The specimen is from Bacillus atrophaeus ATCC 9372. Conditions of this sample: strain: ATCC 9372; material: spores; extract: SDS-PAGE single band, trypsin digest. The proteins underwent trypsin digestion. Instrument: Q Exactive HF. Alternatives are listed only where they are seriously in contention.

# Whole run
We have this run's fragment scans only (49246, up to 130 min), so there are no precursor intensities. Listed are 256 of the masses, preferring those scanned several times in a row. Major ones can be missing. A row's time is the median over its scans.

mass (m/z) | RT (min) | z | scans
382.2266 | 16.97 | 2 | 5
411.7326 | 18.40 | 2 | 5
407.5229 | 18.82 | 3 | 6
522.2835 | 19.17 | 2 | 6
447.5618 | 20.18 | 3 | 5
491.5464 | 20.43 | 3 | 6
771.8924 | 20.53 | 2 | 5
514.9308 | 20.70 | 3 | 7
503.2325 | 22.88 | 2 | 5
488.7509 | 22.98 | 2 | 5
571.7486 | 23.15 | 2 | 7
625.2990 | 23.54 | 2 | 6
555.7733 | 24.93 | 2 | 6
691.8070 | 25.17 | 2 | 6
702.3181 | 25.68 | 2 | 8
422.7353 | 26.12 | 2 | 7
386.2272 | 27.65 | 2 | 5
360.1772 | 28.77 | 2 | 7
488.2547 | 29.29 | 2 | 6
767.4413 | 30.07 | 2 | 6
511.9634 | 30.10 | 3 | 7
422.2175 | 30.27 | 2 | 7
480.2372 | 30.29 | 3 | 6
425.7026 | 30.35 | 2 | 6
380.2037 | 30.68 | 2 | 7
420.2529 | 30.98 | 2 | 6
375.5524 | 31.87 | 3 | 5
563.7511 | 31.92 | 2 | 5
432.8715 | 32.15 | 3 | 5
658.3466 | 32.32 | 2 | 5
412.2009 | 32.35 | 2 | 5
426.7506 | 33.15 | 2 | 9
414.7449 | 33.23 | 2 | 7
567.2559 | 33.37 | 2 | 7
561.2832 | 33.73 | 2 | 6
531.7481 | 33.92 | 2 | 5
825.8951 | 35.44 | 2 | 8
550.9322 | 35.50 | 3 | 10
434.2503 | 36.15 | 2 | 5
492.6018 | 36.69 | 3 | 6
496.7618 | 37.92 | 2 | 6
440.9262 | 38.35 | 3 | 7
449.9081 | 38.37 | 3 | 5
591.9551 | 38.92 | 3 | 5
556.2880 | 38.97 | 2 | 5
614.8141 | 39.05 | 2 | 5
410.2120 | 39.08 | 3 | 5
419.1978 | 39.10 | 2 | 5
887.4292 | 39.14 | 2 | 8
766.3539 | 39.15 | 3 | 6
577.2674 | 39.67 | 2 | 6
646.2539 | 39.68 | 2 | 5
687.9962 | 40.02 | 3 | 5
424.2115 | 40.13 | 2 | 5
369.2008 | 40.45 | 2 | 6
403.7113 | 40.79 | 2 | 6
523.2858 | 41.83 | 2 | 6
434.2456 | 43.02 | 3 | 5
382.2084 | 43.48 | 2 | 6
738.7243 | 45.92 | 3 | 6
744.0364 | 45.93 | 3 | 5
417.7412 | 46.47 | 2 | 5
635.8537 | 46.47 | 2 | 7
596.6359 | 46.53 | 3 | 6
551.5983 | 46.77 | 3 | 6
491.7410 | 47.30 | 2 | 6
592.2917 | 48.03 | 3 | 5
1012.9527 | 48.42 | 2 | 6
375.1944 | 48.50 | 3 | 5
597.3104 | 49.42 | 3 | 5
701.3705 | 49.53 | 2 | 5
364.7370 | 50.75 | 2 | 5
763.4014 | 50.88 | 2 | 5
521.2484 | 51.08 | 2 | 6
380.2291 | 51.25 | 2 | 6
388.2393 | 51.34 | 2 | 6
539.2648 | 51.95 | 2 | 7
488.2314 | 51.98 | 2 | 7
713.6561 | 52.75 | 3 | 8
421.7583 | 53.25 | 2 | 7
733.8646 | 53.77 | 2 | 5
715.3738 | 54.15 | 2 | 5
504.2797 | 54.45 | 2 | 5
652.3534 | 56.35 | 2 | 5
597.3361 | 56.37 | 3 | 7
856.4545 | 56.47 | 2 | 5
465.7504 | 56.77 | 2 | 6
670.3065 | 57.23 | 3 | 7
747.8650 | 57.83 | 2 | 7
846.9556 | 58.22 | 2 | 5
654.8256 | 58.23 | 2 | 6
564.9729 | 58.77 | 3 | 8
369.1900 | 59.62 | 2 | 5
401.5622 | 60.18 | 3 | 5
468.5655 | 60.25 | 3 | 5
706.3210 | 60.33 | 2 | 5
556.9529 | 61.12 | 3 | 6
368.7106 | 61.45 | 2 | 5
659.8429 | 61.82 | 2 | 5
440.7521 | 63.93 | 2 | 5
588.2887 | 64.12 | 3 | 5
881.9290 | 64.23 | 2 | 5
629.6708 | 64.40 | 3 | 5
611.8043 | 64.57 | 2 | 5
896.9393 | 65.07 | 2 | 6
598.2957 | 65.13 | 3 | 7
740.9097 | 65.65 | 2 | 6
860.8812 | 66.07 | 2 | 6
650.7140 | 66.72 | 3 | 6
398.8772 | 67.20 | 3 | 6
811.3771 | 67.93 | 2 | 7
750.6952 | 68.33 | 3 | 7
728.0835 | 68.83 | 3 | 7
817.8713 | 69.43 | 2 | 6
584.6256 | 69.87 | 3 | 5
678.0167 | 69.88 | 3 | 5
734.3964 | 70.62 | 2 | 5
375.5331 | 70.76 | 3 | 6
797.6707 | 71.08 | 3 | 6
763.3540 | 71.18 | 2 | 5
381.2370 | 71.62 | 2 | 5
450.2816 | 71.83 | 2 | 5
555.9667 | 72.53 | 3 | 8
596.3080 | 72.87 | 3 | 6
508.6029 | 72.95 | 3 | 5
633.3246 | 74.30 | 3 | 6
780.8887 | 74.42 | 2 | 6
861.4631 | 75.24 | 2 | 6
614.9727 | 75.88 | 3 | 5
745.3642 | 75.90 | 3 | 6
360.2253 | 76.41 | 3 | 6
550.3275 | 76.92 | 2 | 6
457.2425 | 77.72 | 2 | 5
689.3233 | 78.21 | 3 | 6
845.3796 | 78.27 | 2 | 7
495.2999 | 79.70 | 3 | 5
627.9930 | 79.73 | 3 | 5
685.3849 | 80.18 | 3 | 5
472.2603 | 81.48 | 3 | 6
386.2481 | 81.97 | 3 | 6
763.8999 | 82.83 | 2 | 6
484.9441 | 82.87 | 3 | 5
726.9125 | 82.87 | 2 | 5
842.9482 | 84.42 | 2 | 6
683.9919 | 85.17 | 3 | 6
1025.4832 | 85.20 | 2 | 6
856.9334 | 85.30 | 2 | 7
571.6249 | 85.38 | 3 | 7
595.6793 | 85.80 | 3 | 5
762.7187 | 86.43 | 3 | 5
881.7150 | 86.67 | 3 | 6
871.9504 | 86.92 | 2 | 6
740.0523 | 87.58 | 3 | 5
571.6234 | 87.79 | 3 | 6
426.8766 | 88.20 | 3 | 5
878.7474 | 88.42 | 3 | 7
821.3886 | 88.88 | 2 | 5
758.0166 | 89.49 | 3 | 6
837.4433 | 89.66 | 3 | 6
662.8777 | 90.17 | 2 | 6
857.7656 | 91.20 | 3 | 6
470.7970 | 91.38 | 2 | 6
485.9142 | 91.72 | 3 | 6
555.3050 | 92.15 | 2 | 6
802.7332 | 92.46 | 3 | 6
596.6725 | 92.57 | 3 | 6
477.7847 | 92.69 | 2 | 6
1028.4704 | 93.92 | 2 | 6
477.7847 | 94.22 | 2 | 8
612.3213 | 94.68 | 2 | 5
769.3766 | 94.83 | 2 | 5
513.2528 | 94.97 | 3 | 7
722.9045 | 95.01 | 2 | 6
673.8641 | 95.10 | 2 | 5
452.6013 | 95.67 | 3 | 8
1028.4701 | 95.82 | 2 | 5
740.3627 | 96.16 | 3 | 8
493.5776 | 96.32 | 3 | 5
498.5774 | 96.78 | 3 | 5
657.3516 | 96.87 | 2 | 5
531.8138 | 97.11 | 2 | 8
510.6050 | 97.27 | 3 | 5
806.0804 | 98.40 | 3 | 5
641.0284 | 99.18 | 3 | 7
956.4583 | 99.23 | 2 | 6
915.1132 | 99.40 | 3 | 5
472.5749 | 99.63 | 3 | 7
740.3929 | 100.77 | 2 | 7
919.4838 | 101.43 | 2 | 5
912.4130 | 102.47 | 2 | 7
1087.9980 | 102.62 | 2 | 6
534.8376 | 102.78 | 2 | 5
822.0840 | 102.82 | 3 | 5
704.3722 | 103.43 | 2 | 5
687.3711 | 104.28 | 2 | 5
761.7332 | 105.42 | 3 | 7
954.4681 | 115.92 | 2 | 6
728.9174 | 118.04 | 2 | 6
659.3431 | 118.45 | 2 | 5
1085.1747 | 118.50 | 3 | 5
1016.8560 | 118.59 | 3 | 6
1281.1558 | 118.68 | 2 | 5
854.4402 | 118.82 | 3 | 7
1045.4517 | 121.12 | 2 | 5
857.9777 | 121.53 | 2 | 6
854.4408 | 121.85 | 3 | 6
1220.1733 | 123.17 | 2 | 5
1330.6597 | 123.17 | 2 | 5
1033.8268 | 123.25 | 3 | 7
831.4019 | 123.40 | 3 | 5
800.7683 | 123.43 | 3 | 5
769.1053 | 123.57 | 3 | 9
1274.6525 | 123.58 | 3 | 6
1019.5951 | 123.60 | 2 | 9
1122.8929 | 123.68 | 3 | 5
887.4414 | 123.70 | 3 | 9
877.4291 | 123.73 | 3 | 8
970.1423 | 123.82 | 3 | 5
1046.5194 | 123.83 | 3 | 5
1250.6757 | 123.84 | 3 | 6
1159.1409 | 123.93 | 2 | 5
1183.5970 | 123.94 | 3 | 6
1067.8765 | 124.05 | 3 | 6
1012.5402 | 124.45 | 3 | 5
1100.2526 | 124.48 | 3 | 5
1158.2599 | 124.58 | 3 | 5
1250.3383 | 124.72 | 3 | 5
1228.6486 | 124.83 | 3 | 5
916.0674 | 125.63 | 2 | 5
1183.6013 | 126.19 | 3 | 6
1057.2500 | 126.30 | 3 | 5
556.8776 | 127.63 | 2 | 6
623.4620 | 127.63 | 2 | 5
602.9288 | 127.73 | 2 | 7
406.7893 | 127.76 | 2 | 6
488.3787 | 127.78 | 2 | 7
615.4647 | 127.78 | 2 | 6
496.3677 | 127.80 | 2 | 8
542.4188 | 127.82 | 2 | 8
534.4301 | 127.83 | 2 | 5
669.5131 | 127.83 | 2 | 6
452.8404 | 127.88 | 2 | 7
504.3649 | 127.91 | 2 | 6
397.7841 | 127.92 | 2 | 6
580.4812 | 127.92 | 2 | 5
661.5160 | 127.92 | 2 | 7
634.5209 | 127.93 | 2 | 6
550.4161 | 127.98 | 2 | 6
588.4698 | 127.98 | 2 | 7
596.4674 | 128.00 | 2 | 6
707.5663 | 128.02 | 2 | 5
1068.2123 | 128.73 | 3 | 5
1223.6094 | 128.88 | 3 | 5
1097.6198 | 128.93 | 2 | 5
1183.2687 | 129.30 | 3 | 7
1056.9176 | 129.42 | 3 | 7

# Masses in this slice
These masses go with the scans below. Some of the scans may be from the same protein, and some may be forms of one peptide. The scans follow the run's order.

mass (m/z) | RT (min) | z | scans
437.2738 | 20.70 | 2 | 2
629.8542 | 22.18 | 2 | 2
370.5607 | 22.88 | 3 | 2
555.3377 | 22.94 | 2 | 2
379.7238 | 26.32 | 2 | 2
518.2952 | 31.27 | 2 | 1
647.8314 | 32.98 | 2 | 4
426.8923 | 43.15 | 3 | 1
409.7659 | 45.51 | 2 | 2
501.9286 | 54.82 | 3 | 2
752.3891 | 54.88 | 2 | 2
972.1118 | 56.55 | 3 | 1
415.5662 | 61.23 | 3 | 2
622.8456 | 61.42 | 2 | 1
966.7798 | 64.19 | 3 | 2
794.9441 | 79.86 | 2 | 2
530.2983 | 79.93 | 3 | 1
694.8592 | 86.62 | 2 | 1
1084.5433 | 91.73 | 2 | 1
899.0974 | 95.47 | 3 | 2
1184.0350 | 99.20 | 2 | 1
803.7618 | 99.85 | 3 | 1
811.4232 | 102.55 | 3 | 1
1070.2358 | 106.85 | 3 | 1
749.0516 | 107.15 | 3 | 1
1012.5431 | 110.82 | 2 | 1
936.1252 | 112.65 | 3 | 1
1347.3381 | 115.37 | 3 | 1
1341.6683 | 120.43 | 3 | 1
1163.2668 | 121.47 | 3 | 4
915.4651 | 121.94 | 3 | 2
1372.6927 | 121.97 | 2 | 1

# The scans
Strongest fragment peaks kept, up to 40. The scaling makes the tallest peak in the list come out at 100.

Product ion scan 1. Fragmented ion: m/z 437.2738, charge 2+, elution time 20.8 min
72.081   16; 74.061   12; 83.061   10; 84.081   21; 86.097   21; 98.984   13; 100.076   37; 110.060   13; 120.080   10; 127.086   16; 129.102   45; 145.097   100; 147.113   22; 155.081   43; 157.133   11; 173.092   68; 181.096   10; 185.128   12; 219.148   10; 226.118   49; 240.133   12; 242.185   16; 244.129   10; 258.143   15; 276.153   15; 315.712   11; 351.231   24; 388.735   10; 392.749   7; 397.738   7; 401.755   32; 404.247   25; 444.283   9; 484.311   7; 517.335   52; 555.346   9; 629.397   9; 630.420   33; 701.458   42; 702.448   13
Peptide matches:
  ATALLKEK: secure
Ion assignments:
- T immonium, 74.06
- K-NH3 immonium, 84.08
- L/I immonium, 86.10
- y1-H2O, 129.10
- a2, 145.10
- y1, 147.11
- b2-H2O, 155.08
- int AL-CO, 157.13
- b2, 173.09
- int AL, 185.13
- b3-H2O, 226.12
- int LK, 242.19
- b3, 244.13
- y2-H2O, 258.14
- y2, 276.15
- y5²⁺, 315.71
- y6²⁺, 351.23
- y7-H2O²⁺, 392.75
- y7²⁺, 401.76
- y3, 404.25
- int LLKE, 484.31
- y4, 517.34
- y5, 630.42
- y6, 701.46

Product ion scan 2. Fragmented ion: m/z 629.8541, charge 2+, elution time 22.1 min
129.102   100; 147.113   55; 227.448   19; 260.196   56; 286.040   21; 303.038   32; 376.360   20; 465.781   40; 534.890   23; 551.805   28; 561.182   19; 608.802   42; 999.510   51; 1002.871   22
Peptide matches:
  GVGDKKDVAEIK: probable
Ion assignments:
- a2, 129.10
- y1, 147.11
- y2, 260.20
- y8²⁺, 465.78
- y10²⁺, 551.81
- b10, 999.51

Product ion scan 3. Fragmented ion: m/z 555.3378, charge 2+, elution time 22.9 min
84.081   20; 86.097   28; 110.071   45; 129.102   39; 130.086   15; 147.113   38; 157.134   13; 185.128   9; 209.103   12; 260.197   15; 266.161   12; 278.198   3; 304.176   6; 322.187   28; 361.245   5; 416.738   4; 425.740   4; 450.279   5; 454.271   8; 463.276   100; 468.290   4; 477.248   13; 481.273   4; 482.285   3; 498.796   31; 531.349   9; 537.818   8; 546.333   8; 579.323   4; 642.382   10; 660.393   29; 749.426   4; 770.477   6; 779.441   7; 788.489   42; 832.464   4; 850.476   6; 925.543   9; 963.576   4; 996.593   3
Peptide matches:
  LAHKEGLTLK: secure
Ion assignments:
- K-NH3 immonium, 84.08
- L/I immonium, 86.10
- H immonium, 110.07
- y1-H2O, 129.10
- y1-NH3, 130.09
- y1, 147.11
- a2, 157.13
- b2, 185.13
- int AH, 209.10
- y2, 260.20
- int HK, 266.16
- b3-H2O, 304.18
- b3, 322.19
- y3, 361.25
- b8-H2O²⁺, 416.74
- b8²⁺, 425.74
- b4, 450.28
- y8-H2O²⁺, 454.27
- y8²⁺, 463.28
- b9²⁺, 482.29
- y9²⁺, 498.80
- y5, 531.35
- parent-H2O²⁺, 546.33
- b5, 579.32
- y6-H2O, 642.38
- y6, 660.39
- b7, 749.43
- y7-H2O, 770.48
- y7, 788.49
- b8-H2O, 832.46
- b8, 850.48
- y8, 925.54
- b9, 963.58
- y9, 996.59

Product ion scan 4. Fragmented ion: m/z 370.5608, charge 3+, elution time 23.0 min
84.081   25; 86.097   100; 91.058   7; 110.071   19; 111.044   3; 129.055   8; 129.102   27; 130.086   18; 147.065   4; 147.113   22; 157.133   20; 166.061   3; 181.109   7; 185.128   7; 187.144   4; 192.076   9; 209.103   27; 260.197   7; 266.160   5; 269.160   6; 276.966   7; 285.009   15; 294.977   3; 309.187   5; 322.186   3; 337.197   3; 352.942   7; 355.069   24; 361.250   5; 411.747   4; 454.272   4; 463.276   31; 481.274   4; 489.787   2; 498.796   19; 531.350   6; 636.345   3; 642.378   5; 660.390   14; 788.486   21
Same neutral mass as scan 3, at another charge and at about the same time. Shared peaks include that scan's b3, y1, y2, y5, y6, y7, y8²⁺ and y9²⁺.
Peptide matches:
  LAHKEGLTLK: secure
Ion assignments:
- K-NH3 immonium, 84.08
- L/I immonium, 86.10
- H immonium, 110.07
- y1-H2O, 129.10
- y1-NH3, 130.09
- y1, 147.11
- a2, 157.13
- int AH-CO, 181.11
- b2, 185.13
- int AH, 209.10
- y2, 260.20
- int HK, 266.16
- y8³⁺, 309.19
- b3, 322.19
- int AHK, 337.20
- y8-H2O²⁺, 454.27
- y8²⁺, 463.28
- y9-H2O²⁺, 489.79
- y9²⁺, 498.80
- y5, 531.35
- b6, 636.35
- y6-H2O, 642.38
- y6, 660.39
- y7, 788.49

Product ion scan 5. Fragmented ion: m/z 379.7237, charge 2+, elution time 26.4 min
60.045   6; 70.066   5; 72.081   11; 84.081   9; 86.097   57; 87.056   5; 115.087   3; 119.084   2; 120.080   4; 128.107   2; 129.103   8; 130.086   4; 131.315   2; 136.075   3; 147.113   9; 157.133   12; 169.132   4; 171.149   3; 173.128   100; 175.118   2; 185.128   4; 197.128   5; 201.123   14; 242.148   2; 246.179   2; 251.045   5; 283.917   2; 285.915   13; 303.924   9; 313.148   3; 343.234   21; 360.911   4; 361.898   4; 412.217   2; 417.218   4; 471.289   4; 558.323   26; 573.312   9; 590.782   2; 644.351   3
Peptide matches:
  SLSGAPVK: secure
Ion assignments:
- a1, 60.05
- P immonium, 70.07
- V immonium, 72.08
- K-NH3 immonium, 84.08
- L/I immonium, 86.10
- y1-H2O, 129.10
- y1-NH3, 130.09
- y1, 147.11
- int PV-CO, 169.13
- a2, 173.13
- int PV, 197.13
- b2, 201.12
- y2, 246.18
- int SGAP, 313.15
- y3, 343.23
- y5, 471.29
- y6, 558.32

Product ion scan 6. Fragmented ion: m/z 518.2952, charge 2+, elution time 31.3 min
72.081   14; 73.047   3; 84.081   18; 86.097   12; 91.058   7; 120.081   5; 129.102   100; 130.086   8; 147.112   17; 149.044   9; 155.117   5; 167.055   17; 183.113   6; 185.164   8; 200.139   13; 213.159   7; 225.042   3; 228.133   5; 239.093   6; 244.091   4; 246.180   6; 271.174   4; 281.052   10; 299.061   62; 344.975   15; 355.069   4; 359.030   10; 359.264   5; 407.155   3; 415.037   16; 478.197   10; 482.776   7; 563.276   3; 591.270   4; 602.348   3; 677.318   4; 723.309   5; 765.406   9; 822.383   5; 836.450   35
Peptide matches:
  AKAYQDIVK: secure
Ion assignments:
- V immonium, 72.08
- K-NH3 immonium, 84.08
- L/I immonium, 86.10
- y1-H2O, 129.10
- y1-NH3, 130.09
- y1, 147.11
- b2-NH3, 183.11
- b2, 200.14
- y2, 246.18
- b3, 271.17
- y3, 359.26
- int YQD, 407.16
- y8²⁺, 482.78
- y5, 602.35
- b6, 677.32
- y6, 765.41
- y7, 836.45

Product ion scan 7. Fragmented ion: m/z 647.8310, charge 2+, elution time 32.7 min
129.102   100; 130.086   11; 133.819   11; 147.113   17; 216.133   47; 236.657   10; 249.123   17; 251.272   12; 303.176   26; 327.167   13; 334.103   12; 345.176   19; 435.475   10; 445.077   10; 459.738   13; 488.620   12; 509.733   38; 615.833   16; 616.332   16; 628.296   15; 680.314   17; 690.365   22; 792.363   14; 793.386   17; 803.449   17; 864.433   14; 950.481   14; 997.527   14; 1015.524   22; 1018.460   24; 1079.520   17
Peptide matches:
  SKEM[+15.9949]ILEATEK: secure
Ion assignments:
- y1-H2O, 129.10
- y1-NH3, 130.09
- y1, 147.11
- b2, 216.13
- b3-H2O, 327.17
- b3, 345.18
- b8²⁺, 459.74
- parent-CH4SO²⁺, 615.83
- parent-CH4SO²⁺ 13C, 616.33
- y6, 690.37
- y7, 803.45
- y8, 950.48
- y9-CH4SO, 1015.52
- y9, 1079.52

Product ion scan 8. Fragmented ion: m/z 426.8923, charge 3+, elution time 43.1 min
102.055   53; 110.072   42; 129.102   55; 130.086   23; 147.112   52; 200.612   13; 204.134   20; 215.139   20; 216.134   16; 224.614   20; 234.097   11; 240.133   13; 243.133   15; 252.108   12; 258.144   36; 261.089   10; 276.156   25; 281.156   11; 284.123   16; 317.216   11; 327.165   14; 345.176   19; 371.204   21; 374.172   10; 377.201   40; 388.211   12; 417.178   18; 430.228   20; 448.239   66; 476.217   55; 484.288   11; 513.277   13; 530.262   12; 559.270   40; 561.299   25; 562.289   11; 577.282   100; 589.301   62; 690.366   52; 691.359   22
Relative to scan 7, the neutral mass is about 15.99 Da lighter. The peaks in common include that scan's b2, b3, y1 and y6.
Peptide matches:
  SKEMILEATEK: secure
Ion assignments:
- E immonium, 102.06
- y1-H2O, 129.10
- y1-NH3, 130.09
- y1, 147.11
- int LE-CO, 215.14
- b2, 216.13
- int LE, 243.13
- y2-H2O, 258.14
- int EM, 261.09
- y2, 276.16
- b3-H2O, 327.17
- b3, 345.18
- int EMI, 374.17
- y3, 377.20
- y4-H2O, 430.23
- y4, 448.24
- b4, 476.22
- y5-H2O, 559.27
- y5, 577.28
- b5, 589.30
- y6, 690.37

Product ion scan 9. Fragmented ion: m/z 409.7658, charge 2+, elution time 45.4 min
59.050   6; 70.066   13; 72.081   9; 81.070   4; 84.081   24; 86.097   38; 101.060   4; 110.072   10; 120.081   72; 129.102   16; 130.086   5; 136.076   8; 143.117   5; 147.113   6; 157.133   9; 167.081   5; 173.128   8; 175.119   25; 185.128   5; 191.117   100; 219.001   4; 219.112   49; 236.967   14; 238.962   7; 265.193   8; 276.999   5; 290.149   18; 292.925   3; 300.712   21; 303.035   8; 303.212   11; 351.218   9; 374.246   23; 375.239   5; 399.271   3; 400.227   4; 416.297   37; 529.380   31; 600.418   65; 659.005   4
Peptide matches:
  AFAILKR: secure
Ion assignments:
- K-NH3 immonium, 84.08
- L/I immonium, 86.10
- F immonium, 120.08
- int AI-CO, 157.13
- y1, 175.12
- int AI, 185.13
- a2, 191.12
- b2, 219.11
- y4²⁺, 265.19
- b3, 290.15
- y5²⁺, 300.71
- y2, 303.21
- y6²⁺, 374.25
- y3-NH3, 399.27
- y3, 416.30
- y4, 529.38
- y5, 600.42

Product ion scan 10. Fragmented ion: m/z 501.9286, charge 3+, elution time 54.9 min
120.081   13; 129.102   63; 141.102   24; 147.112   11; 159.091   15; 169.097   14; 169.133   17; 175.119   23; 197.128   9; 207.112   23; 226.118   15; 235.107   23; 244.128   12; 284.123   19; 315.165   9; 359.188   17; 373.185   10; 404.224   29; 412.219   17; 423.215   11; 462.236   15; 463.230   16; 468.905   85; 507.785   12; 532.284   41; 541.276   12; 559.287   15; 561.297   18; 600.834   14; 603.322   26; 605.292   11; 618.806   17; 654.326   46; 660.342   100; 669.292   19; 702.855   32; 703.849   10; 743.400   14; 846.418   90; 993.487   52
Peptide matches:
  VPADKFWGAQTQR: secure
Ion assignments:
- F immonium, 120.08
- int PA-CO, 141.10
- W immonium, 159.09
- int PA, 169.10
- a2, 169.13
- y1, 175.12
- b2, 197.13
- int DK, 244.13
- int PAD, 284.12
- int ADK, 315.17
- y3, 404.22
- int PADK, 412.22
- int ADKF, 462.24
- y12³⁺, 468.91
- y4, 532.28
- int PADKF, 559.29
- y9²⁺, 561.30
- y5, 603.32
- y10²⁺, 618.81
- y11²⁺, 654.33
- y6, 660.34
- y12²⁺, 702.86
- y7, 846.42
- y8, 993.49

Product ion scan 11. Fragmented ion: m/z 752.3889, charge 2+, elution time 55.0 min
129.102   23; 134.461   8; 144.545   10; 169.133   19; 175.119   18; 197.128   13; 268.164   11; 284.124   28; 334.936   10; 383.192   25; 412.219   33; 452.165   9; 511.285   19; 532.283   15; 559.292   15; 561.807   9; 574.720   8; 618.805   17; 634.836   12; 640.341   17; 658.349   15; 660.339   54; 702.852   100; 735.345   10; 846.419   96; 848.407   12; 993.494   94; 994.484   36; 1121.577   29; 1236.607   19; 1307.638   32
Same neutral mass as scan 10, at another charge and at about the same time. The peaks in common include scan 10's b2, y1, y4, y6, y7, y8, y10²⁺ and y12²⁺.
Peptide matches:
  VPADKFWGAQTQR: secure
Ion assignments:
- a2, 169.13
- y1, 175.12
- b2, 197.13
- b3, 268.16
- int PAD, 284.12
- b4, 383.19
- int PADK, 412.22
- b5, 511.29
- y4, 532.28
- y10²⁺, 618.81
- b6-H2O, 640.34
- b6, 658.35
- y6, 660.34
- y12²⁺, 702.85
- y7, 846.42
- y8, 993.49
- y9, 1121.58
- y10, 1236.61
- y11, 1307.64

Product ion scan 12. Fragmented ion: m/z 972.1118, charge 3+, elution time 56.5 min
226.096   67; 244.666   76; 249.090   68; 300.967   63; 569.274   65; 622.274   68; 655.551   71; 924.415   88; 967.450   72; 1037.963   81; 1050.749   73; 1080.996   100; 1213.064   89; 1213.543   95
Peptide matches:
  TM[+15.9949]QITYSPEPGETKSEAEDEAEKAEK: uncertain
Ion assignments:
- b2, 249.09
- y17²⁺, 924.42
- y20²⁺, 1081.00
- y22²⁺, 1213.06

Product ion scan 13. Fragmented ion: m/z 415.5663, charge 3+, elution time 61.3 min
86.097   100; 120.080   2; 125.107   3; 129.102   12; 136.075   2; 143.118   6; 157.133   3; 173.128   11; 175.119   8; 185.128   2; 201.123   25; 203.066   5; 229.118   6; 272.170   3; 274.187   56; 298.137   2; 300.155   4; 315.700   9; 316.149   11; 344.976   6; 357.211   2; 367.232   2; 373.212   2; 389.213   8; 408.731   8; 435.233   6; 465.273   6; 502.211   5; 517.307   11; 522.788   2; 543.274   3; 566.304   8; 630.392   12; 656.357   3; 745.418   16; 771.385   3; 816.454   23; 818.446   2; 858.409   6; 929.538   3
Peptide matches:
  LSDIADIKDVR: secure
Ion assignments:
- L/I immonium, 86.10
- int IA-CO, 157.13
- a2, 173.13
- y1, 175.12
- int IA, 185.13
- b2, 201.12
- int SD, 203.07
- int DI, 229.12
- y2, 274.19
- b3-H2O, 298.14
- int DIA, 300.16
- y5²⁺, 315.70
- b3, 316.15
- int DIK, 357.21
- y6²⁺, 373.21
- y3, 389.21
- y7²⁺, 408.73
- y8²⁺, 465.27
- y4, 517.31
- y9²⁺, 522.79
- y10²⁺, 566.30
- y5, 630.39
- y6, 745.42
- y7, 816.45
- y8, 929.54

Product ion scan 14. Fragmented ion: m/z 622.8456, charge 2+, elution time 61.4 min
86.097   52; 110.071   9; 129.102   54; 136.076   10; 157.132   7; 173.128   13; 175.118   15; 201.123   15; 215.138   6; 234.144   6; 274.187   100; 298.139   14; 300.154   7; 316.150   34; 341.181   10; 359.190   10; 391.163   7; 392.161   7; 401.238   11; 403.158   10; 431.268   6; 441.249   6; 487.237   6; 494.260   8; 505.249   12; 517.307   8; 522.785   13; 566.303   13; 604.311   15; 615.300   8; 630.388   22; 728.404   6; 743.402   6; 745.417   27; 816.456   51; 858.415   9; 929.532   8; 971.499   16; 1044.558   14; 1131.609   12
Same neutral mass as scan 13, at another charge and at about the same time. Recurring here: that scan's y2, y4, y5, y6, y7, y8, y9²⁺ and y10²⁺.
Peptide matches:
  LSDIADIKDVR: secure
Ion assignments:
- L/I immonium, 86.10
- a2, 173.13
- y1, 175.12
- b2, 201.12
- y2, 274.19
- b3-H2O, 298.14
- int DIA, 300.15
- b3, 316.15
- y4, 517.31
- y9²⁺, 522.79
- y10²⁺, 566.30
- b6, 615.30
- y5, 630.39
- y6, 745.42
- y7, 816.46
- y8, 929.53
- b9, 971.50
- y9, 1044.56
- y10, 1131.61

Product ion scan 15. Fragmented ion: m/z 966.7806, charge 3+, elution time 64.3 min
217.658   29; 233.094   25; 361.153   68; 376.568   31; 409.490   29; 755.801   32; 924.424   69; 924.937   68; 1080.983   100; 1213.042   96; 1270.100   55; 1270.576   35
Peptide matches:
  TMQITYSPEPGETKSEAEDEAEKAEK: uncertain
Ion assignments:
- b2, 233.09
- b3, 361.15
- y17²⁺, 924.42
- y20²⁺, 1080.98
- y22²⁺, 1213.04

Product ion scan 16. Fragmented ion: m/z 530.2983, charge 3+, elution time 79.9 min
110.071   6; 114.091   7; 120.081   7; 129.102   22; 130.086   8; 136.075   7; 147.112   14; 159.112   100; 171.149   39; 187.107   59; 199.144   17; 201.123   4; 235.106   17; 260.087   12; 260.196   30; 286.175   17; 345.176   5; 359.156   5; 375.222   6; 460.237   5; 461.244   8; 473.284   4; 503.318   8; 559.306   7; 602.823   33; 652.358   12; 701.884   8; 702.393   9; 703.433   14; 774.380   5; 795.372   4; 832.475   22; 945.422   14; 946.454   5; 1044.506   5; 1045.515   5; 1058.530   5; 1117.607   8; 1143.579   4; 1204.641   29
Peptide matches:
  SVVVSGDIESIKDLK: secure
Ion assignments:
- y1-H2O, 129.10
- y1-NH3, 130.09
- y1, 147.11
- a2, 159.11
- int VV-CO, 171.15
- b2, 187.11
- int VV, 199.14
- int SI, 201.12
- int SGD, 260.09
- y2, 260.20
- b3, 286.18
- int VSGD, 359.16
- y3, 375.22
- y8²⁺, 473.28
- y4, 503.32
- y10²⁺, 559.31
- y11²⁺, 602.82
- y12²⁺, 652.36
- y6, 703.43
- y7, 832.48
- y10, 1117.61
- y11, 1204.64

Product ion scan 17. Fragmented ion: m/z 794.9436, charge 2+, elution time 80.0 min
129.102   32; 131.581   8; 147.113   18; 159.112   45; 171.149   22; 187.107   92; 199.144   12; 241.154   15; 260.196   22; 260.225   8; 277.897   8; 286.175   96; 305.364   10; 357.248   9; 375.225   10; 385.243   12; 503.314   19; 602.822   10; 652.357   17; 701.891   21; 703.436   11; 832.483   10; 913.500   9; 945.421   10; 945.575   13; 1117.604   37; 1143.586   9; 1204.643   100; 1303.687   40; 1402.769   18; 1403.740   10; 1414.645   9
The same neutral mass as scan 16, in a different charge state and at about the same time. Shared peaks include scan 16's y3, y4, y6, y7, y10, y11, y11²⁺ and y12²⁺.
Peptide matches:
  SVVVSGDIESIKDLK: secure
Ion assignments:
- y1-H2O, 129.10
- y1, 147.11
- a2, 159.11
- int VV-CO, 171.15
- b2, 187.11
- int VV, 199.14
- y2, 260.20
- b3, 286.18
- a4, 357.25
- y3, 375.23
- b4, 385.24
- y4, 503.31
- y11²⁺, 602.82
- y12²⁺, 652.36
- y13²⁺, 701.89
- y6, 703.44
- y7, 832.48
- y8, 945.58
- y10, 1117.60
- y11, 1204.64
- y12, 1303.69
- y13, 1402.77

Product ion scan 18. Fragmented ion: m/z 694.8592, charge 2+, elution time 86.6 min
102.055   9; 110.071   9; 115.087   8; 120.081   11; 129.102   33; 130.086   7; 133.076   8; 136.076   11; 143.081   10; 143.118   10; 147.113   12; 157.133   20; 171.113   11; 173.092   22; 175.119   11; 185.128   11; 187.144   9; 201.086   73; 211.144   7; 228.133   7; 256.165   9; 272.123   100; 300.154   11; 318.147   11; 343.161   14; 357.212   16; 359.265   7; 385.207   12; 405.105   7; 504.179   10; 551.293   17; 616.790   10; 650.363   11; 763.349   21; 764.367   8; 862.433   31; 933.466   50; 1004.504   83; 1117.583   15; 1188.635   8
Peptide matches:
  AEAIAAVC[+57.0215]DEVLK: secure
Ion assignments:
- E immonium, 102.06
- int AA-CO, 115.09
- y1-H2O, 129.10
- y1-NH3, 130.09
- int AA, 143.08
- int AV-CO, 143.12
- y1, 147.11
- int AI-CO, 157.13
- int AV, 171.11
- a2, 173.09
- int AI, 185.13
- b2, 201.09
- int AIA, 256.17
- b3, 272.12
- a4, 357.21
- y3, 359.27
- b4, 385.21
- int C[+57.0215]DE, 405.11
- y7, 862.43
- y8, 933.47
- y9, 1004.50
- y10, 1117.58
- y11, 1188.64

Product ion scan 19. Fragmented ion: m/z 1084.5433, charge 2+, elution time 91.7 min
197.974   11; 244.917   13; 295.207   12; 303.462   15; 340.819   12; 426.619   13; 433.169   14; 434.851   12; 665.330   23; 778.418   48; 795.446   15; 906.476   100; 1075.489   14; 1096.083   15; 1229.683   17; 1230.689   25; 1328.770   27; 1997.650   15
Peptide matches:
  ALSHQQLQPILVENYQGND at M+1: probable
Ion assignments:
- y4, 433.17
- b6, 665.33
- b7, 778.42
- b8, 906.48
- b11, 1229.68
- b11 13C, 1230.69
- b12, 1328.77

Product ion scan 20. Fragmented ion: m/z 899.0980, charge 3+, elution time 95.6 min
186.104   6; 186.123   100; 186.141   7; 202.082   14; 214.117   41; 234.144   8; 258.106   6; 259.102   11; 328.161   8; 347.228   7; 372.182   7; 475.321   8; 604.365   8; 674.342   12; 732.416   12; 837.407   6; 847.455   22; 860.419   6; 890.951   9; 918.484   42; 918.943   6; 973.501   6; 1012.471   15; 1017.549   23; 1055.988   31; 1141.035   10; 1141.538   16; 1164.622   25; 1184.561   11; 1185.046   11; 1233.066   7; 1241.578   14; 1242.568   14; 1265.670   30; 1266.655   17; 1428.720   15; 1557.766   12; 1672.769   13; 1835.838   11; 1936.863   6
Peptide matches:
  NVNSGLSSTYDEYTFVADQEKLSK: secure
Ion assignments:
- a2, 186.12
- int NS, 202.08
- b2, 214.12
- y2, 234.14
- int QE, 258.11
- int NSG, 259.10
- b3, 328.16
- y3, 347.23
- y4, 475.32
- y5, 604.37
- y6, 732.42
- y7, 847.46
- b9, 860.42
- y8, 918.48
- y17²⁺, 1012.47
- y9, 1017.55
- y18²⁺, 1055.99
- y20²⁺, 1141.04
- y20²⁺ 13C, 1141.54
- y10, 1164.62
- y21²⁺, 1184.56
- y22-NH3²⁺, 1233.07
- y22²⁺, 1241.58
- y11, 1265.67
- y12, 1428.72
- y13, 1557.77
- y14, 1672.77
- y15, 1835.84

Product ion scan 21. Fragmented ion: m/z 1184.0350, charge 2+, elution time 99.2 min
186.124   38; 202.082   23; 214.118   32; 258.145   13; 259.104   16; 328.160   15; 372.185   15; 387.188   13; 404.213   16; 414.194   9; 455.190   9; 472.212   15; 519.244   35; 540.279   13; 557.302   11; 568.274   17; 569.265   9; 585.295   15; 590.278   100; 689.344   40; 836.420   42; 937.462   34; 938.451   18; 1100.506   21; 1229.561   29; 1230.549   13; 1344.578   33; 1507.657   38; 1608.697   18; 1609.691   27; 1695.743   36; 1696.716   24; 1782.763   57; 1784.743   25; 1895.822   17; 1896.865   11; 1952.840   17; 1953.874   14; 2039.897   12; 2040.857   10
Compared with scan 20, the neutral mass is about 328.22 Da lighter. Shared peaks include that scan's b2 and b3. Shifted by that mass: scan 20's y7 to 519.24 (y4 here), y8 to 590.28 (y5 here), y9 to 689.34 (y6 here), y10 to 836.42 (y7 here), y11 to 937.46 (y8 here).
Peptide matches:
  NVNSGLSSTYDEYTFVADQEK: secure
Ion assignments:
- a2, 186.12
- int NS, 202.08
- b2, 214.12
- y2-H2O, 258.15
- int NSG, 259.10
- b3, 328.16
- int NSGL, 372.19
- y3-NH3, 387.19
- y3, 404.21
- int VADQ, 414.19
- b5-NH3, 455.19
- b5, 472.21
- y4, 519.24
- a6, 557.30
- b6-NH3, 568.27
- b6, 585.30
- y5, 590.28
- y6, 689.34
- y7, 836.42
- y8, 937.46
- y9, 1100.51
- y10, 1229.56
- y11, 1344.58
- y12, 1507.66
- y13, 1608.70
- y13 13C, 1609.69
- y14, 1695.74
- y15, 1782.76
- y16, 1895.82
- y17, 1952.84
- y18, 2039.90

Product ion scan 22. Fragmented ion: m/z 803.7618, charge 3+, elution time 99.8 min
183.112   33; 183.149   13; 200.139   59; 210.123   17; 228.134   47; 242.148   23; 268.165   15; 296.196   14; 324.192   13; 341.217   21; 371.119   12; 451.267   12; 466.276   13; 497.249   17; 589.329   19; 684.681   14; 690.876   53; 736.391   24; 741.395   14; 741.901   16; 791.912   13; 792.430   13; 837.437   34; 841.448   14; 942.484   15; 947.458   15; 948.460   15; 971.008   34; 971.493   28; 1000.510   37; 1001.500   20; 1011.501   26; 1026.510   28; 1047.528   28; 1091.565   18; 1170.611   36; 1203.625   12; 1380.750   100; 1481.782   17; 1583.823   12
Peptide matches:
  QVIQGSDVTTPLGLYTFGKQEK: secure
Ion assignments:
- a2, 200.14
- b2-H2O, 210.12
- b2, 228.13
- int IQ, 242.15
- int PLG, 268.17
- b3-NH3, 324.19
- b3, 341.22
- b4-H2O, 451.27
- y5, 589.33
- y12²⁺, 690.88
- y6, 736.39
- y13²⁺, 741.40
- y13²⁺ 13C, 741.90
- y14²⁺, 791.91
- y7, 837.44
- y15²⁺, 841.45
- y17²⁺, 942.48
- y18²⁺, 971.01
- y8, 1000.51
- b10-H2O, 1011.50
- y19-NH3²⁺, 1026.51
- y20²⁺, 1091.57
- y10, 1170.61
- y12, 1380.75
- y13, 1481.78

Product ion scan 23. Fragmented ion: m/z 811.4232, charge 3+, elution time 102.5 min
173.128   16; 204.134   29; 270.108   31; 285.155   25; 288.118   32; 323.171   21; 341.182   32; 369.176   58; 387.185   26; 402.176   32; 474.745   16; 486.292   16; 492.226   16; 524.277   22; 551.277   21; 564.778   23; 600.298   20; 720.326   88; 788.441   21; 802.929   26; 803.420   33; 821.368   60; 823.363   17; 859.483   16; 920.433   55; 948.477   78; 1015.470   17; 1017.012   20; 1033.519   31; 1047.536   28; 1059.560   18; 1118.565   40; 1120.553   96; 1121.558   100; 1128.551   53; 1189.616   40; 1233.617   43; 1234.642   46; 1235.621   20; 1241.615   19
Peptide matches:
  LGNLDSEKAEAIAAVC[+57.0215]DEVLKGK at M+2: probable
Ion assignments:
- y2, 204.13
- b3, 285.16
- int AAVC[+57.0215], 402.18
- y8²⁺, 474.75
- y9²⁺, 524.28
- y10-NH3²⁺, 551.28
- b11²⁺, 564.78
- b6, 600.30
- y7, 788.44
- y8, 948.48
- y19²⁺, 1017.01
- y9, 1047.54
- y21-H2O²⁺, 1121.56
- b11, 1128.55
- y11, 1189.62
- b12, 1241.62

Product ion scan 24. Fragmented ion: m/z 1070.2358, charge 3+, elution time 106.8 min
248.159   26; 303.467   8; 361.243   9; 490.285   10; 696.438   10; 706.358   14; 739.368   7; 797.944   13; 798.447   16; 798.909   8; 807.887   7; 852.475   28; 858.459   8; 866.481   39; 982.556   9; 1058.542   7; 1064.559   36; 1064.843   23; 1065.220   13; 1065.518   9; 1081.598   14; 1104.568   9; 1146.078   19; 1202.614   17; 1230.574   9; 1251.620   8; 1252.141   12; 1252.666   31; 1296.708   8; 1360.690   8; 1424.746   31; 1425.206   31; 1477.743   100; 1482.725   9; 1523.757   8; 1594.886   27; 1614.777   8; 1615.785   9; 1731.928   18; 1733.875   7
Peptide matches:
  IRELAIGGTAVGTGINAHPEFGELVSEEITK: probable
Ion assignments:
- y2, 248.16
- y3, 361.24
- y4, 490.29
- b6, 696.44
- y6, 706.36
- y13²⁺, 739.37
- b17²⁺, 797.94
- b17²⁺ 13C, 798.45
- y14-H2O²⁺, 798.91
- y14²⁺, 807.89
- b18²⁺, 866.48
- b10, 982.56
- parent-NH3³⁺, 1064.56
- y10, 1104.57
- b23²⁺, 1146.08
- b24²⁺, 1202.61
- y11, 1251.62
- b25²⁺, 1252.14
- b14, 1296.71
- b28²⁺, 1424.75
- y13, 1477.74
- b17, 1594.89
- y14, 1614.78
- y14 13C, 1615.79
- b18, 1731.93

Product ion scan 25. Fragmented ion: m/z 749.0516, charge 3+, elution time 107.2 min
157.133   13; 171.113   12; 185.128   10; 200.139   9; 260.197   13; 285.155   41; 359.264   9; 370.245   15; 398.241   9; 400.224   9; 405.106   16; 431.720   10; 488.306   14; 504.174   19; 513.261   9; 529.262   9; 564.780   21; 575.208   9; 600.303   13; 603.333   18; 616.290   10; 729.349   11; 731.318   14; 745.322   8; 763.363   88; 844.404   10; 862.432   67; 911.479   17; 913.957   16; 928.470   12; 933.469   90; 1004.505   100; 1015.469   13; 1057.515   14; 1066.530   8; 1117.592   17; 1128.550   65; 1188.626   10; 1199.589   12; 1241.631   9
Against scan 18, the neutral mass is about 856.43 Da heavier. Recurring here: that scan's y3, y7, y8, y9, y10 and y11. Shifted by that mass: that scan's b2 to 1057.52 (b10 here), b3 to 1128.55 (b11 here), b4 to 1241.63 (b12 here).
Peptide matches:
  LGNLDSEKAEAIAAVC[+57.0215]DEVLK: secure
Ion assignments:
- int AI-CO, 157.13
- b2, 171.11
- int AI, 185.13
- int KA, 200.14
- y2, 260.20
- b3, 285.16
- y3, 359.26
- a4, 370.25
- b4, 398.24
- int C[+57.0215]DE, 405.11
- y7²⁺, 431.72
- y4, 488.31
- int VC[+57.0215]DE, 504.17
- b5, 513.26
- b10²⁺, 529.26
- b11²⁺, 564.78
- b6, 600.30
- y5, 603.33
- y6, 763.36
- y7, 862.43
- b9, 928.47
- y8, 933.47
- y9, 1004.51
- b10, 1057.52
- y20²⁺, 1066.53
- y10, 1117.59
- b11, 1128.55
- y11, 1188.63
- b12, 1241.63

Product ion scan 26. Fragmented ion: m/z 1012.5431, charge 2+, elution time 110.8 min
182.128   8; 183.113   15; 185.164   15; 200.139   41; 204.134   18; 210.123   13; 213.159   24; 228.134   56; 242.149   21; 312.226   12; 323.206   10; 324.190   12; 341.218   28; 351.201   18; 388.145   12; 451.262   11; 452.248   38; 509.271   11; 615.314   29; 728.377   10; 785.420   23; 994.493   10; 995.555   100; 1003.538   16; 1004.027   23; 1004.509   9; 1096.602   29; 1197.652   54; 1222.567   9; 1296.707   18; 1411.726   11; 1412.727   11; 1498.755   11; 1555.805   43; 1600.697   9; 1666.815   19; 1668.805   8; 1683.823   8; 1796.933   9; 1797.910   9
Against scan 22, this peptide measures about 385.19 Da lighter. Recurring here: that scan's b2 and b3. Moved by the same mass: that scan's y5 to 204.13 (y2 here), y6 to 351.20 (y3 here), y7 to 452.25 (y4 here), y8 to 615.31 (y5 here), y10 to 785.42 (y7 here).
Peptide matches:
  QVIQGSDVTTPLGLYTFGK: secure
Ion assignments:
- int VI-CO, 185.16
- a2, 200.14
- y2, 204.13
- b2-H2O, 210.12
- int VI, 213.16
- b2, 228.13
- int IQ, 242.15
- b3-H2O, 323.21
- b3-NH3, 324.19
- b3, 341.22
- y3, 351.20
- int QGSD, 388.15
- b4-H2O, 451.26
- y4, 452.25
- b5-NH3, 509.27
- y5, 615.31
- y7, 785.42
- y9, 995.56
- parent-H2O²⁺, 1003.54
- parent-NH3²⁺, 1004.03
- y10, 1096.60
- y11, 1197.65
- y12, 1296.71
- y13, 1411.73
- y13 13C, 1412.73
- y14, 1498.76
- y15, 1555.81
- y16-NH3, 1666.82
- y17, 1796.93

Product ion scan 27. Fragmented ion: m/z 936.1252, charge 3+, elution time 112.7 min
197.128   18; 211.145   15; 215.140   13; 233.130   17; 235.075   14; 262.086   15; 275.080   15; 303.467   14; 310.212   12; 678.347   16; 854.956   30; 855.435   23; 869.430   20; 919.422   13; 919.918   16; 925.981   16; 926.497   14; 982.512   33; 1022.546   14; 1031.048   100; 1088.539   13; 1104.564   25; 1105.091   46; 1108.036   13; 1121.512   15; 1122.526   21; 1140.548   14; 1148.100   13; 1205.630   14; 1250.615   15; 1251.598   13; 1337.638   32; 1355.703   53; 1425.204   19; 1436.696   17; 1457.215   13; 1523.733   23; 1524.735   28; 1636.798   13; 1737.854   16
Peptide matches:
  YSM[+15.9949]NSFPILTLSVSSDKDSLEDLTK: probable
Ion assignments:
- y16²⁺, 869.43
- y17²⁺, 925.98
- y18²⁺, 982.51
- y19-NH3²⁺, 1022.55
- y19²⁺, 1031.05
- y20²⁺, 1104.56
- y21²⁺, 1148.10
- y11, 1250.62
- y12, 1337.64
- y13, 1436.70
- y14, 1523.73
- y14 13C, 1524.74
- y15, 1636.80
- y16, 1737.85

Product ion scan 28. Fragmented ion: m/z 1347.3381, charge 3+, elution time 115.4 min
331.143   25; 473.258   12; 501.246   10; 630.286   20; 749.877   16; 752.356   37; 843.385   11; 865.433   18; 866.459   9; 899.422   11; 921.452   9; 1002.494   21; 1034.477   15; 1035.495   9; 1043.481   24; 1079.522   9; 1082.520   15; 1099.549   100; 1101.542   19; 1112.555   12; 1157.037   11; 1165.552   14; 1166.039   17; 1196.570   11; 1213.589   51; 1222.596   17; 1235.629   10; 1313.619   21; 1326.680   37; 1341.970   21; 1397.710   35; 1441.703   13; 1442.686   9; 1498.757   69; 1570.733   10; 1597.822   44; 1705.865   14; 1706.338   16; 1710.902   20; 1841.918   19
Peptide matches:
  C[+57.0215]AVGIEPDKETIQENLSNSLMLVTALNPHIGYENAAK: secure
Ion assignments:
- b3, 331.14
- b5, 501.25
- b6, 630.29
- y14²⁺, 749.88
- y7, 752.36
- y8, 865.43
- b16²⁺, 899.42
- y9, 1002.49
- b19-H2O²⁺, 1034.48
- b19²⁺, 1043.48
- y10-NH3, 1082.52
- y10, 1099.55
- b21-NH3²⁺, 1157.04
- b21²⁺, 1165.55
- y11-NH3, 1196.57
- y11, 1213.59
- y23²⁺, 1235.63
- b12, 1313.62
- y12, 1326.68
- y13, 1397.71
- b13, 1441.70
- y14, 1498.76
- b14, 1570.73
- y15, 1597.82
- y31²⁺, 1705.87
- y16, 1710.90
- y17, 1841.92

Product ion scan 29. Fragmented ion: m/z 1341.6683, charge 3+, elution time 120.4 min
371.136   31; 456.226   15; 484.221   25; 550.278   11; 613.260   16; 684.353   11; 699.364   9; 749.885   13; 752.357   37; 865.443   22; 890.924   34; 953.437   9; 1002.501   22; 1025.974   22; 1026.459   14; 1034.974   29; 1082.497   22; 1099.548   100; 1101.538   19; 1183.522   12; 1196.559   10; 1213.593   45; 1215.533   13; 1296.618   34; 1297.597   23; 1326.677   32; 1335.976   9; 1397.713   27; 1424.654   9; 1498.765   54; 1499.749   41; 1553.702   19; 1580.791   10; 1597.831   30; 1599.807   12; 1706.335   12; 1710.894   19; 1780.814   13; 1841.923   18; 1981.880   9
Relative to scan 28, the neutral mass is about 17.01 Da lighter. The peaks in common include scan 28's y11, y12, y13, y14, y14²⁺, y15, y16 and y17. Moved by the same mass, divided by the ion's charge: that scan's b12 to 1296.62, b14 to 1553.70, b16²⁺ to 890.92, b19²⁺ to 1034.97.
Peptide matches:
  C[+39.9949]AVGIEPDKETIQENLSNSLMLVTALNPHIGYENAAK: favoured
Ion assignments:
- b4, 371.14
- a5, 456.23
- b5, 484.22
- y10²⁺, 550.28
- b6, 613.26
- int PDKETI, 684.35
- y13²⁺, 699.36
- y14²⁺, 749.89
- y7, 752.36
- y8, 865.44
- b16²⁺, 890.92
- b9, 953.44
- y9, 1002.50
- b19-H2O²⁺, 1025.97
- b19-NH3²⁺, 1026.46
- b19²⁺, 1034.97
- b10, 1082.50
- y10, 1099.55
- b11, 1183.52
- y11-NH3, 1196.56
- y11, 1213.59
- b12, 1296.62
- y12, 1326.68
- parent-NH3³⁺, 1335.98
- y13, 1397.71
- b13, 1424.65
- y14, 1498.77
- b14, 1553.70
- y15-NH3, 1580.79
- y15, 1597.83
- y29²⁺, 1599.81
- y16, 1710.89
- b16, 1780.81
- y17, 1841.92
- b18, 1981.88

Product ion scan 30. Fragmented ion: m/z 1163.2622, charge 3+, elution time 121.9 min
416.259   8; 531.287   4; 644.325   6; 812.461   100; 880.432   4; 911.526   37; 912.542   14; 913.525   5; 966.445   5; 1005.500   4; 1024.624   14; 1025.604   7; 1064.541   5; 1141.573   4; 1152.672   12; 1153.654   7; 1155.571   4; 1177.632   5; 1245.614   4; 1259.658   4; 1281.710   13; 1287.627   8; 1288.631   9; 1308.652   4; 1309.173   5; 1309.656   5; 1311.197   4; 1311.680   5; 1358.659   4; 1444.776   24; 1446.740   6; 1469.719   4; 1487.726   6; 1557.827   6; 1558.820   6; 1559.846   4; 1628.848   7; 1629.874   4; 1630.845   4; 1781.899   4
Peptide matches:
  SQSSNDTFPTAM[+15.9949]HVAGVLAIYEQLVPALDQLR: probable
Ion assignments:
- y3, 416.26
- y4, 531.29
- y7, 812.46
- y8, 911.53
- y9, 1024.62
- y10, 1152.67
- y11, 1281.71
- y24²⁺, 1311.20
- y12, 1444.78

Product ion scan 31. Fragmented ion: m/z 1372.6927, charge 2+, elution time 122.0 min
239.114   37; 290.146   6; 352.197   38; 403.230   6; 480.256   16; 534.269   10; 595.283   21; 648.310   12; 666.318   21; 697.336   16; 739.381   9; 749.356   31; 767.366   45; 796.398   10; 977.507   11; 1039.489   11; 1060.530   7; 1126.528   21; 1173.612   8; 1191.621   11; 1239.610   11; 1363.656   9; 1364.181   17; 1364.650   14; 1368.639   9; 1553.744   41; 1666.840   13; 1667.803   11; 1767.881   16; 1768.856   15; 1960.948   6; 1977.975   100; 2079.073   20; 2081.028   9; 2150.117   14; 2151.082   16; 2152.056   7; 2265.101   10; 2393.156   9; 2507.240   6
Peptide matches:
  THLQDATPLTLGQEISGWVYMLDR: secure
Ion assignments:
- b2, 239.11
- y2, 290.15
- b3, 352.20
- y3, 403.23
- b4, 480.26
- y4, 534.27
- b5, 595.28
- b6-H2O, 648.31
- b6, 666.32
- y5, 697.34
- b7-H2O, 749.36
- b7, 767.37
- y6, 796.40
- b9, 977.51
- y8, 1039.49
- b10-H2O, 1060.53
- y9, 1126.53
- b11-H2O, 1173.61
- b11, 1191.62
- y10, 1239.61
- parent-NH3²⁺, 1364.18
- y11, 1368.64
- y13, 1553.74
- y14, 1666.84
- y15, 1767.88
- y17-NH3, 1960.95
- y17, 1977.98
- y18, 2079.07
- y19, 2150.12
- y20, 2265.10
- y21, 2393.16

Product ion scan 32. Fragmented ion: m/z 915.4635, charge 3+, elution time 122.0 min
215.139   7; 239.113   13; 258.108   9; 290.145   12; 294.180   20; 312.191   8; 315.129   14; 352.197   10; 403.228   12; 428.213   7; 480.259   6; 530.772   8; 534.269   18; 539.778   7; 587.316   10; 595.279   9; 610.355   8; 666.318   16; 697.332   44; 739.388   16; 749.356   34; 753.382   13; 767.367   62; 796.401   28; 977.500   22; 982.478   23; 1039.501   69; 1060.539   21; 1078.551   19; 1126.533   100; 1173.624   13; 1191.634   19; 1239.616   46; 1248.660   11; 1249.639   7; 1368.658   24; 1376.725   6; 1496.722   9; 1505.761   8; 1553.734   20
The same neutral mass as scan 31, in a different charge state and at about the same time. The peaks in common include scan 31's y4, y5, y6, y8, y9, y10, y11 and y13.
Peptide matches:
  THLQDATPLTLGQEISGWVYMLDR: secure
Ion assignments:
- int LT, 215.14
- b2, 239.11
- int QE, 258.11
- y2, 290.15
- int TPL-H2O, 294.18
- int TPL, 312.19
- int QDA, 315.13
- b3, 352.20
- y3, 403.23
- int LQDA, 428.21
- b4, 480.26
- b10-H2O²⁺, 530.77
- y4, 534.27
- b10²⁺, 539.78
- b11-H2O²⁺, 587.32
- b5, 595.28
- int PLTLGQ, 610.36
- b6, 666.32
- y5, 697.33
- b7-H2O, 749.36
- b14²⁺, 753.38
- b7, 767.37
- y6, 796.40
- b9, 977.50
- y7, 982.48
- y8, 1039.50
- b10-H2O, 1060.54
- b10, 1078.55
- y9, 1126.53
- b11-H2O, 1173.62
- b11, 1191.63
- y10, 1239.62
- b12, 1248.66
- y11, 1368.66
- b13, 1376.73
- y12, 1496.72
- b14, 1505.76
- y13, 1553.73

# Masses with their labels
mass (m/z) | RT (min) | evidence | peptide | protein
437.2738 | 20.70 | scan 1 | ATALLKEK | fumC
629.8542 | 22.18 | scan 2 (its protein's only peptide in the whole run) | GVGDKKDVAEIK | Cytochrome c550 (A0ABN3ZC57) (rests on one peptide)
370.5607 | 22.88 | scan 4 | LAHKEGLTLK | fumC
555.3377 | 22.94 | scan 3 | LAHKEGLTLK | fumC
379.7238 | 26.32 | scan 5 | SLSGAPVK | Transporter involved in surfactin self-resistance (A0ABM5LTE9)
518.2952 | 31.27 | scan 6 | AKAYQDIVK | fumC
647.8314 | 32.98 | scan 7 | SKEM[+15.9949]ILEATEK | fumC
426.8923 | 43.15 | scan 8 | SKEMILEATEK | fumC
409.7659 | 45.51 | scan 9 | AFAILKR | fumC
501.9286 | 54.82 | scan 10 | VPADKFWGAQTQR | fumC
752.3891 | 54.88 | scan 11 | VPADKFWGAQTQR | fumC
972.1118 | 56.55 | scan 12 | TM[+15.9949]QITYSPEPGETKSEAEDEAEKAEK (uncertain) | Transporter involved in surfactin self-resistance (A0ABM5LTE9), if the peptide is right
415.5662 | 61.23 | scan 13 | LSDIADIKDVR | Transporter involved in surfactin self-resistance (A0ABM5LTE9)
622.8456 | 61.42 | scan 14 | LSDIADIKDVR | Transporter involved in surfactin self-resistance (A0ABM5LTE9)
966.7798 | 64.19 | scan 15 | TMQITYSPEPGETKSEAEDEAEKAEK (uncertain) | Transporter involved in surfactin self-resistance (A0ABM5LTE9), if the peptide is right
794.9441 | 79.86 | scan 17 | SVVVSGDIESIKDLK | Transporter involved in surfactin self-resistance (A0ABM5LTE9)
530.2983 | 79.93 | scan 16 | SVVVSGDIESIKDLK | Transporter involved in surfactin self-resistance (A0ABM5LTE9)
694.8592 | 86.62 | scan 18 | AEAIAAVC[+57.0215]DEVLK | fumC
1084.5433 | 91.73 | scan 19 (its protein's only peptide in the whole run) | ALSHQQLQPILVENYQGND at M+1 | spoVFB (rests on one peptide)
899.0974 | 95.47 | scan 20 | NVNSGLSSTYDEYTFVADQEKLSK | Transporter involved in surfactin self-resistance (A0ABM5LTE9)
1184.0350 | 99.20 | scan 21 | NVNSGLSSTYDEYTFVADQEK | Transporter involved in surfactin self-resistance (A0ABM5LTE9)
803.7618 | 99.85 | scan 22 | QVIQGSDVTTPLGLYTFGKQEK | Transporter involved in surfactin self-resistance (A0ABM5LTE9)
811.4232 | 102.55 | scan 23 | LGNLDSEKAEAIAAVC[+57.0215]DEVLKGK at M+2 | fumC
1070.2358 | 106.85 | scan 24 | IRELAIGGTAVGTGINAHPEFGELVSEEITK | fumC
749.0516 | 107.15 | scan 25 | LGNLDSEKAEAIAAVC[+57.0215]DEVLK | fumC
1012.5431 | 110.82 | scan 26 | QVIQGSDVTTPLGLYTFGK | Transporter involved in surfactin self-resistance (A0ABM5LTE9)
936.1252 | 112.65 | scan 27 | YSM[+15.9949]NSFPILTLSVSSDKDSLEDLTK | Transporter involved in surfactin self-resistance (A0ABM5LTE9)
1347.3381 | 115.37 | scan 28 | C[+57.0215]AVGIEPDKETIQENLSNSLMLVTALNPHIGYENAAK | fumC
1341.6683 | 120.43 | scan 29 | C[+39.9949]AVGIEPDKETIQENLSNSLMLVTALNPHIGYENAAK (uncertain) | fumC, if the peptide is right
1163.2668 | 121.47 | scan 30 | SQSSNDTFPTAM[+15.9949]HVAGVLAIYEQLVPALDQLR | fumC
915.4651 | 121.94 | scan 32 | THLQDATPLTLGQEISGWVYMLDR | fumC
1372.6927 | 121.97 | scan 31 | THLQDATPLTLGQEISGWVYMLDR | fumC

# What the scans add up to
- Scans 1, 3, 4, 6, 7, 8, 9, 10, 11, 18, 23, 24, 25, 28, 30, 31 and 32: 13 peptides of Fumarate hydratase class II (fumC, A0ABM5M0W0). These scans cover residues 15-27, 46-52, 61-83, 113-120, 135-166, 173-181, 185-250, 385-421 and 425-434 of its 462 residues. Scan 29 may belong here too.
- Scans 5, 13, 14, 16, 17, 20, 21, 22, 26 and 27: 8 peptides of Transporter involved in surfactin self-resistance (BATR1942_00890, A0ABM5LTE9). These scans cover residues 130-154, 204-240, 292-302, 530-537 and 726-749 of its 1054 residues. Scans 12 and 15 may belong here too.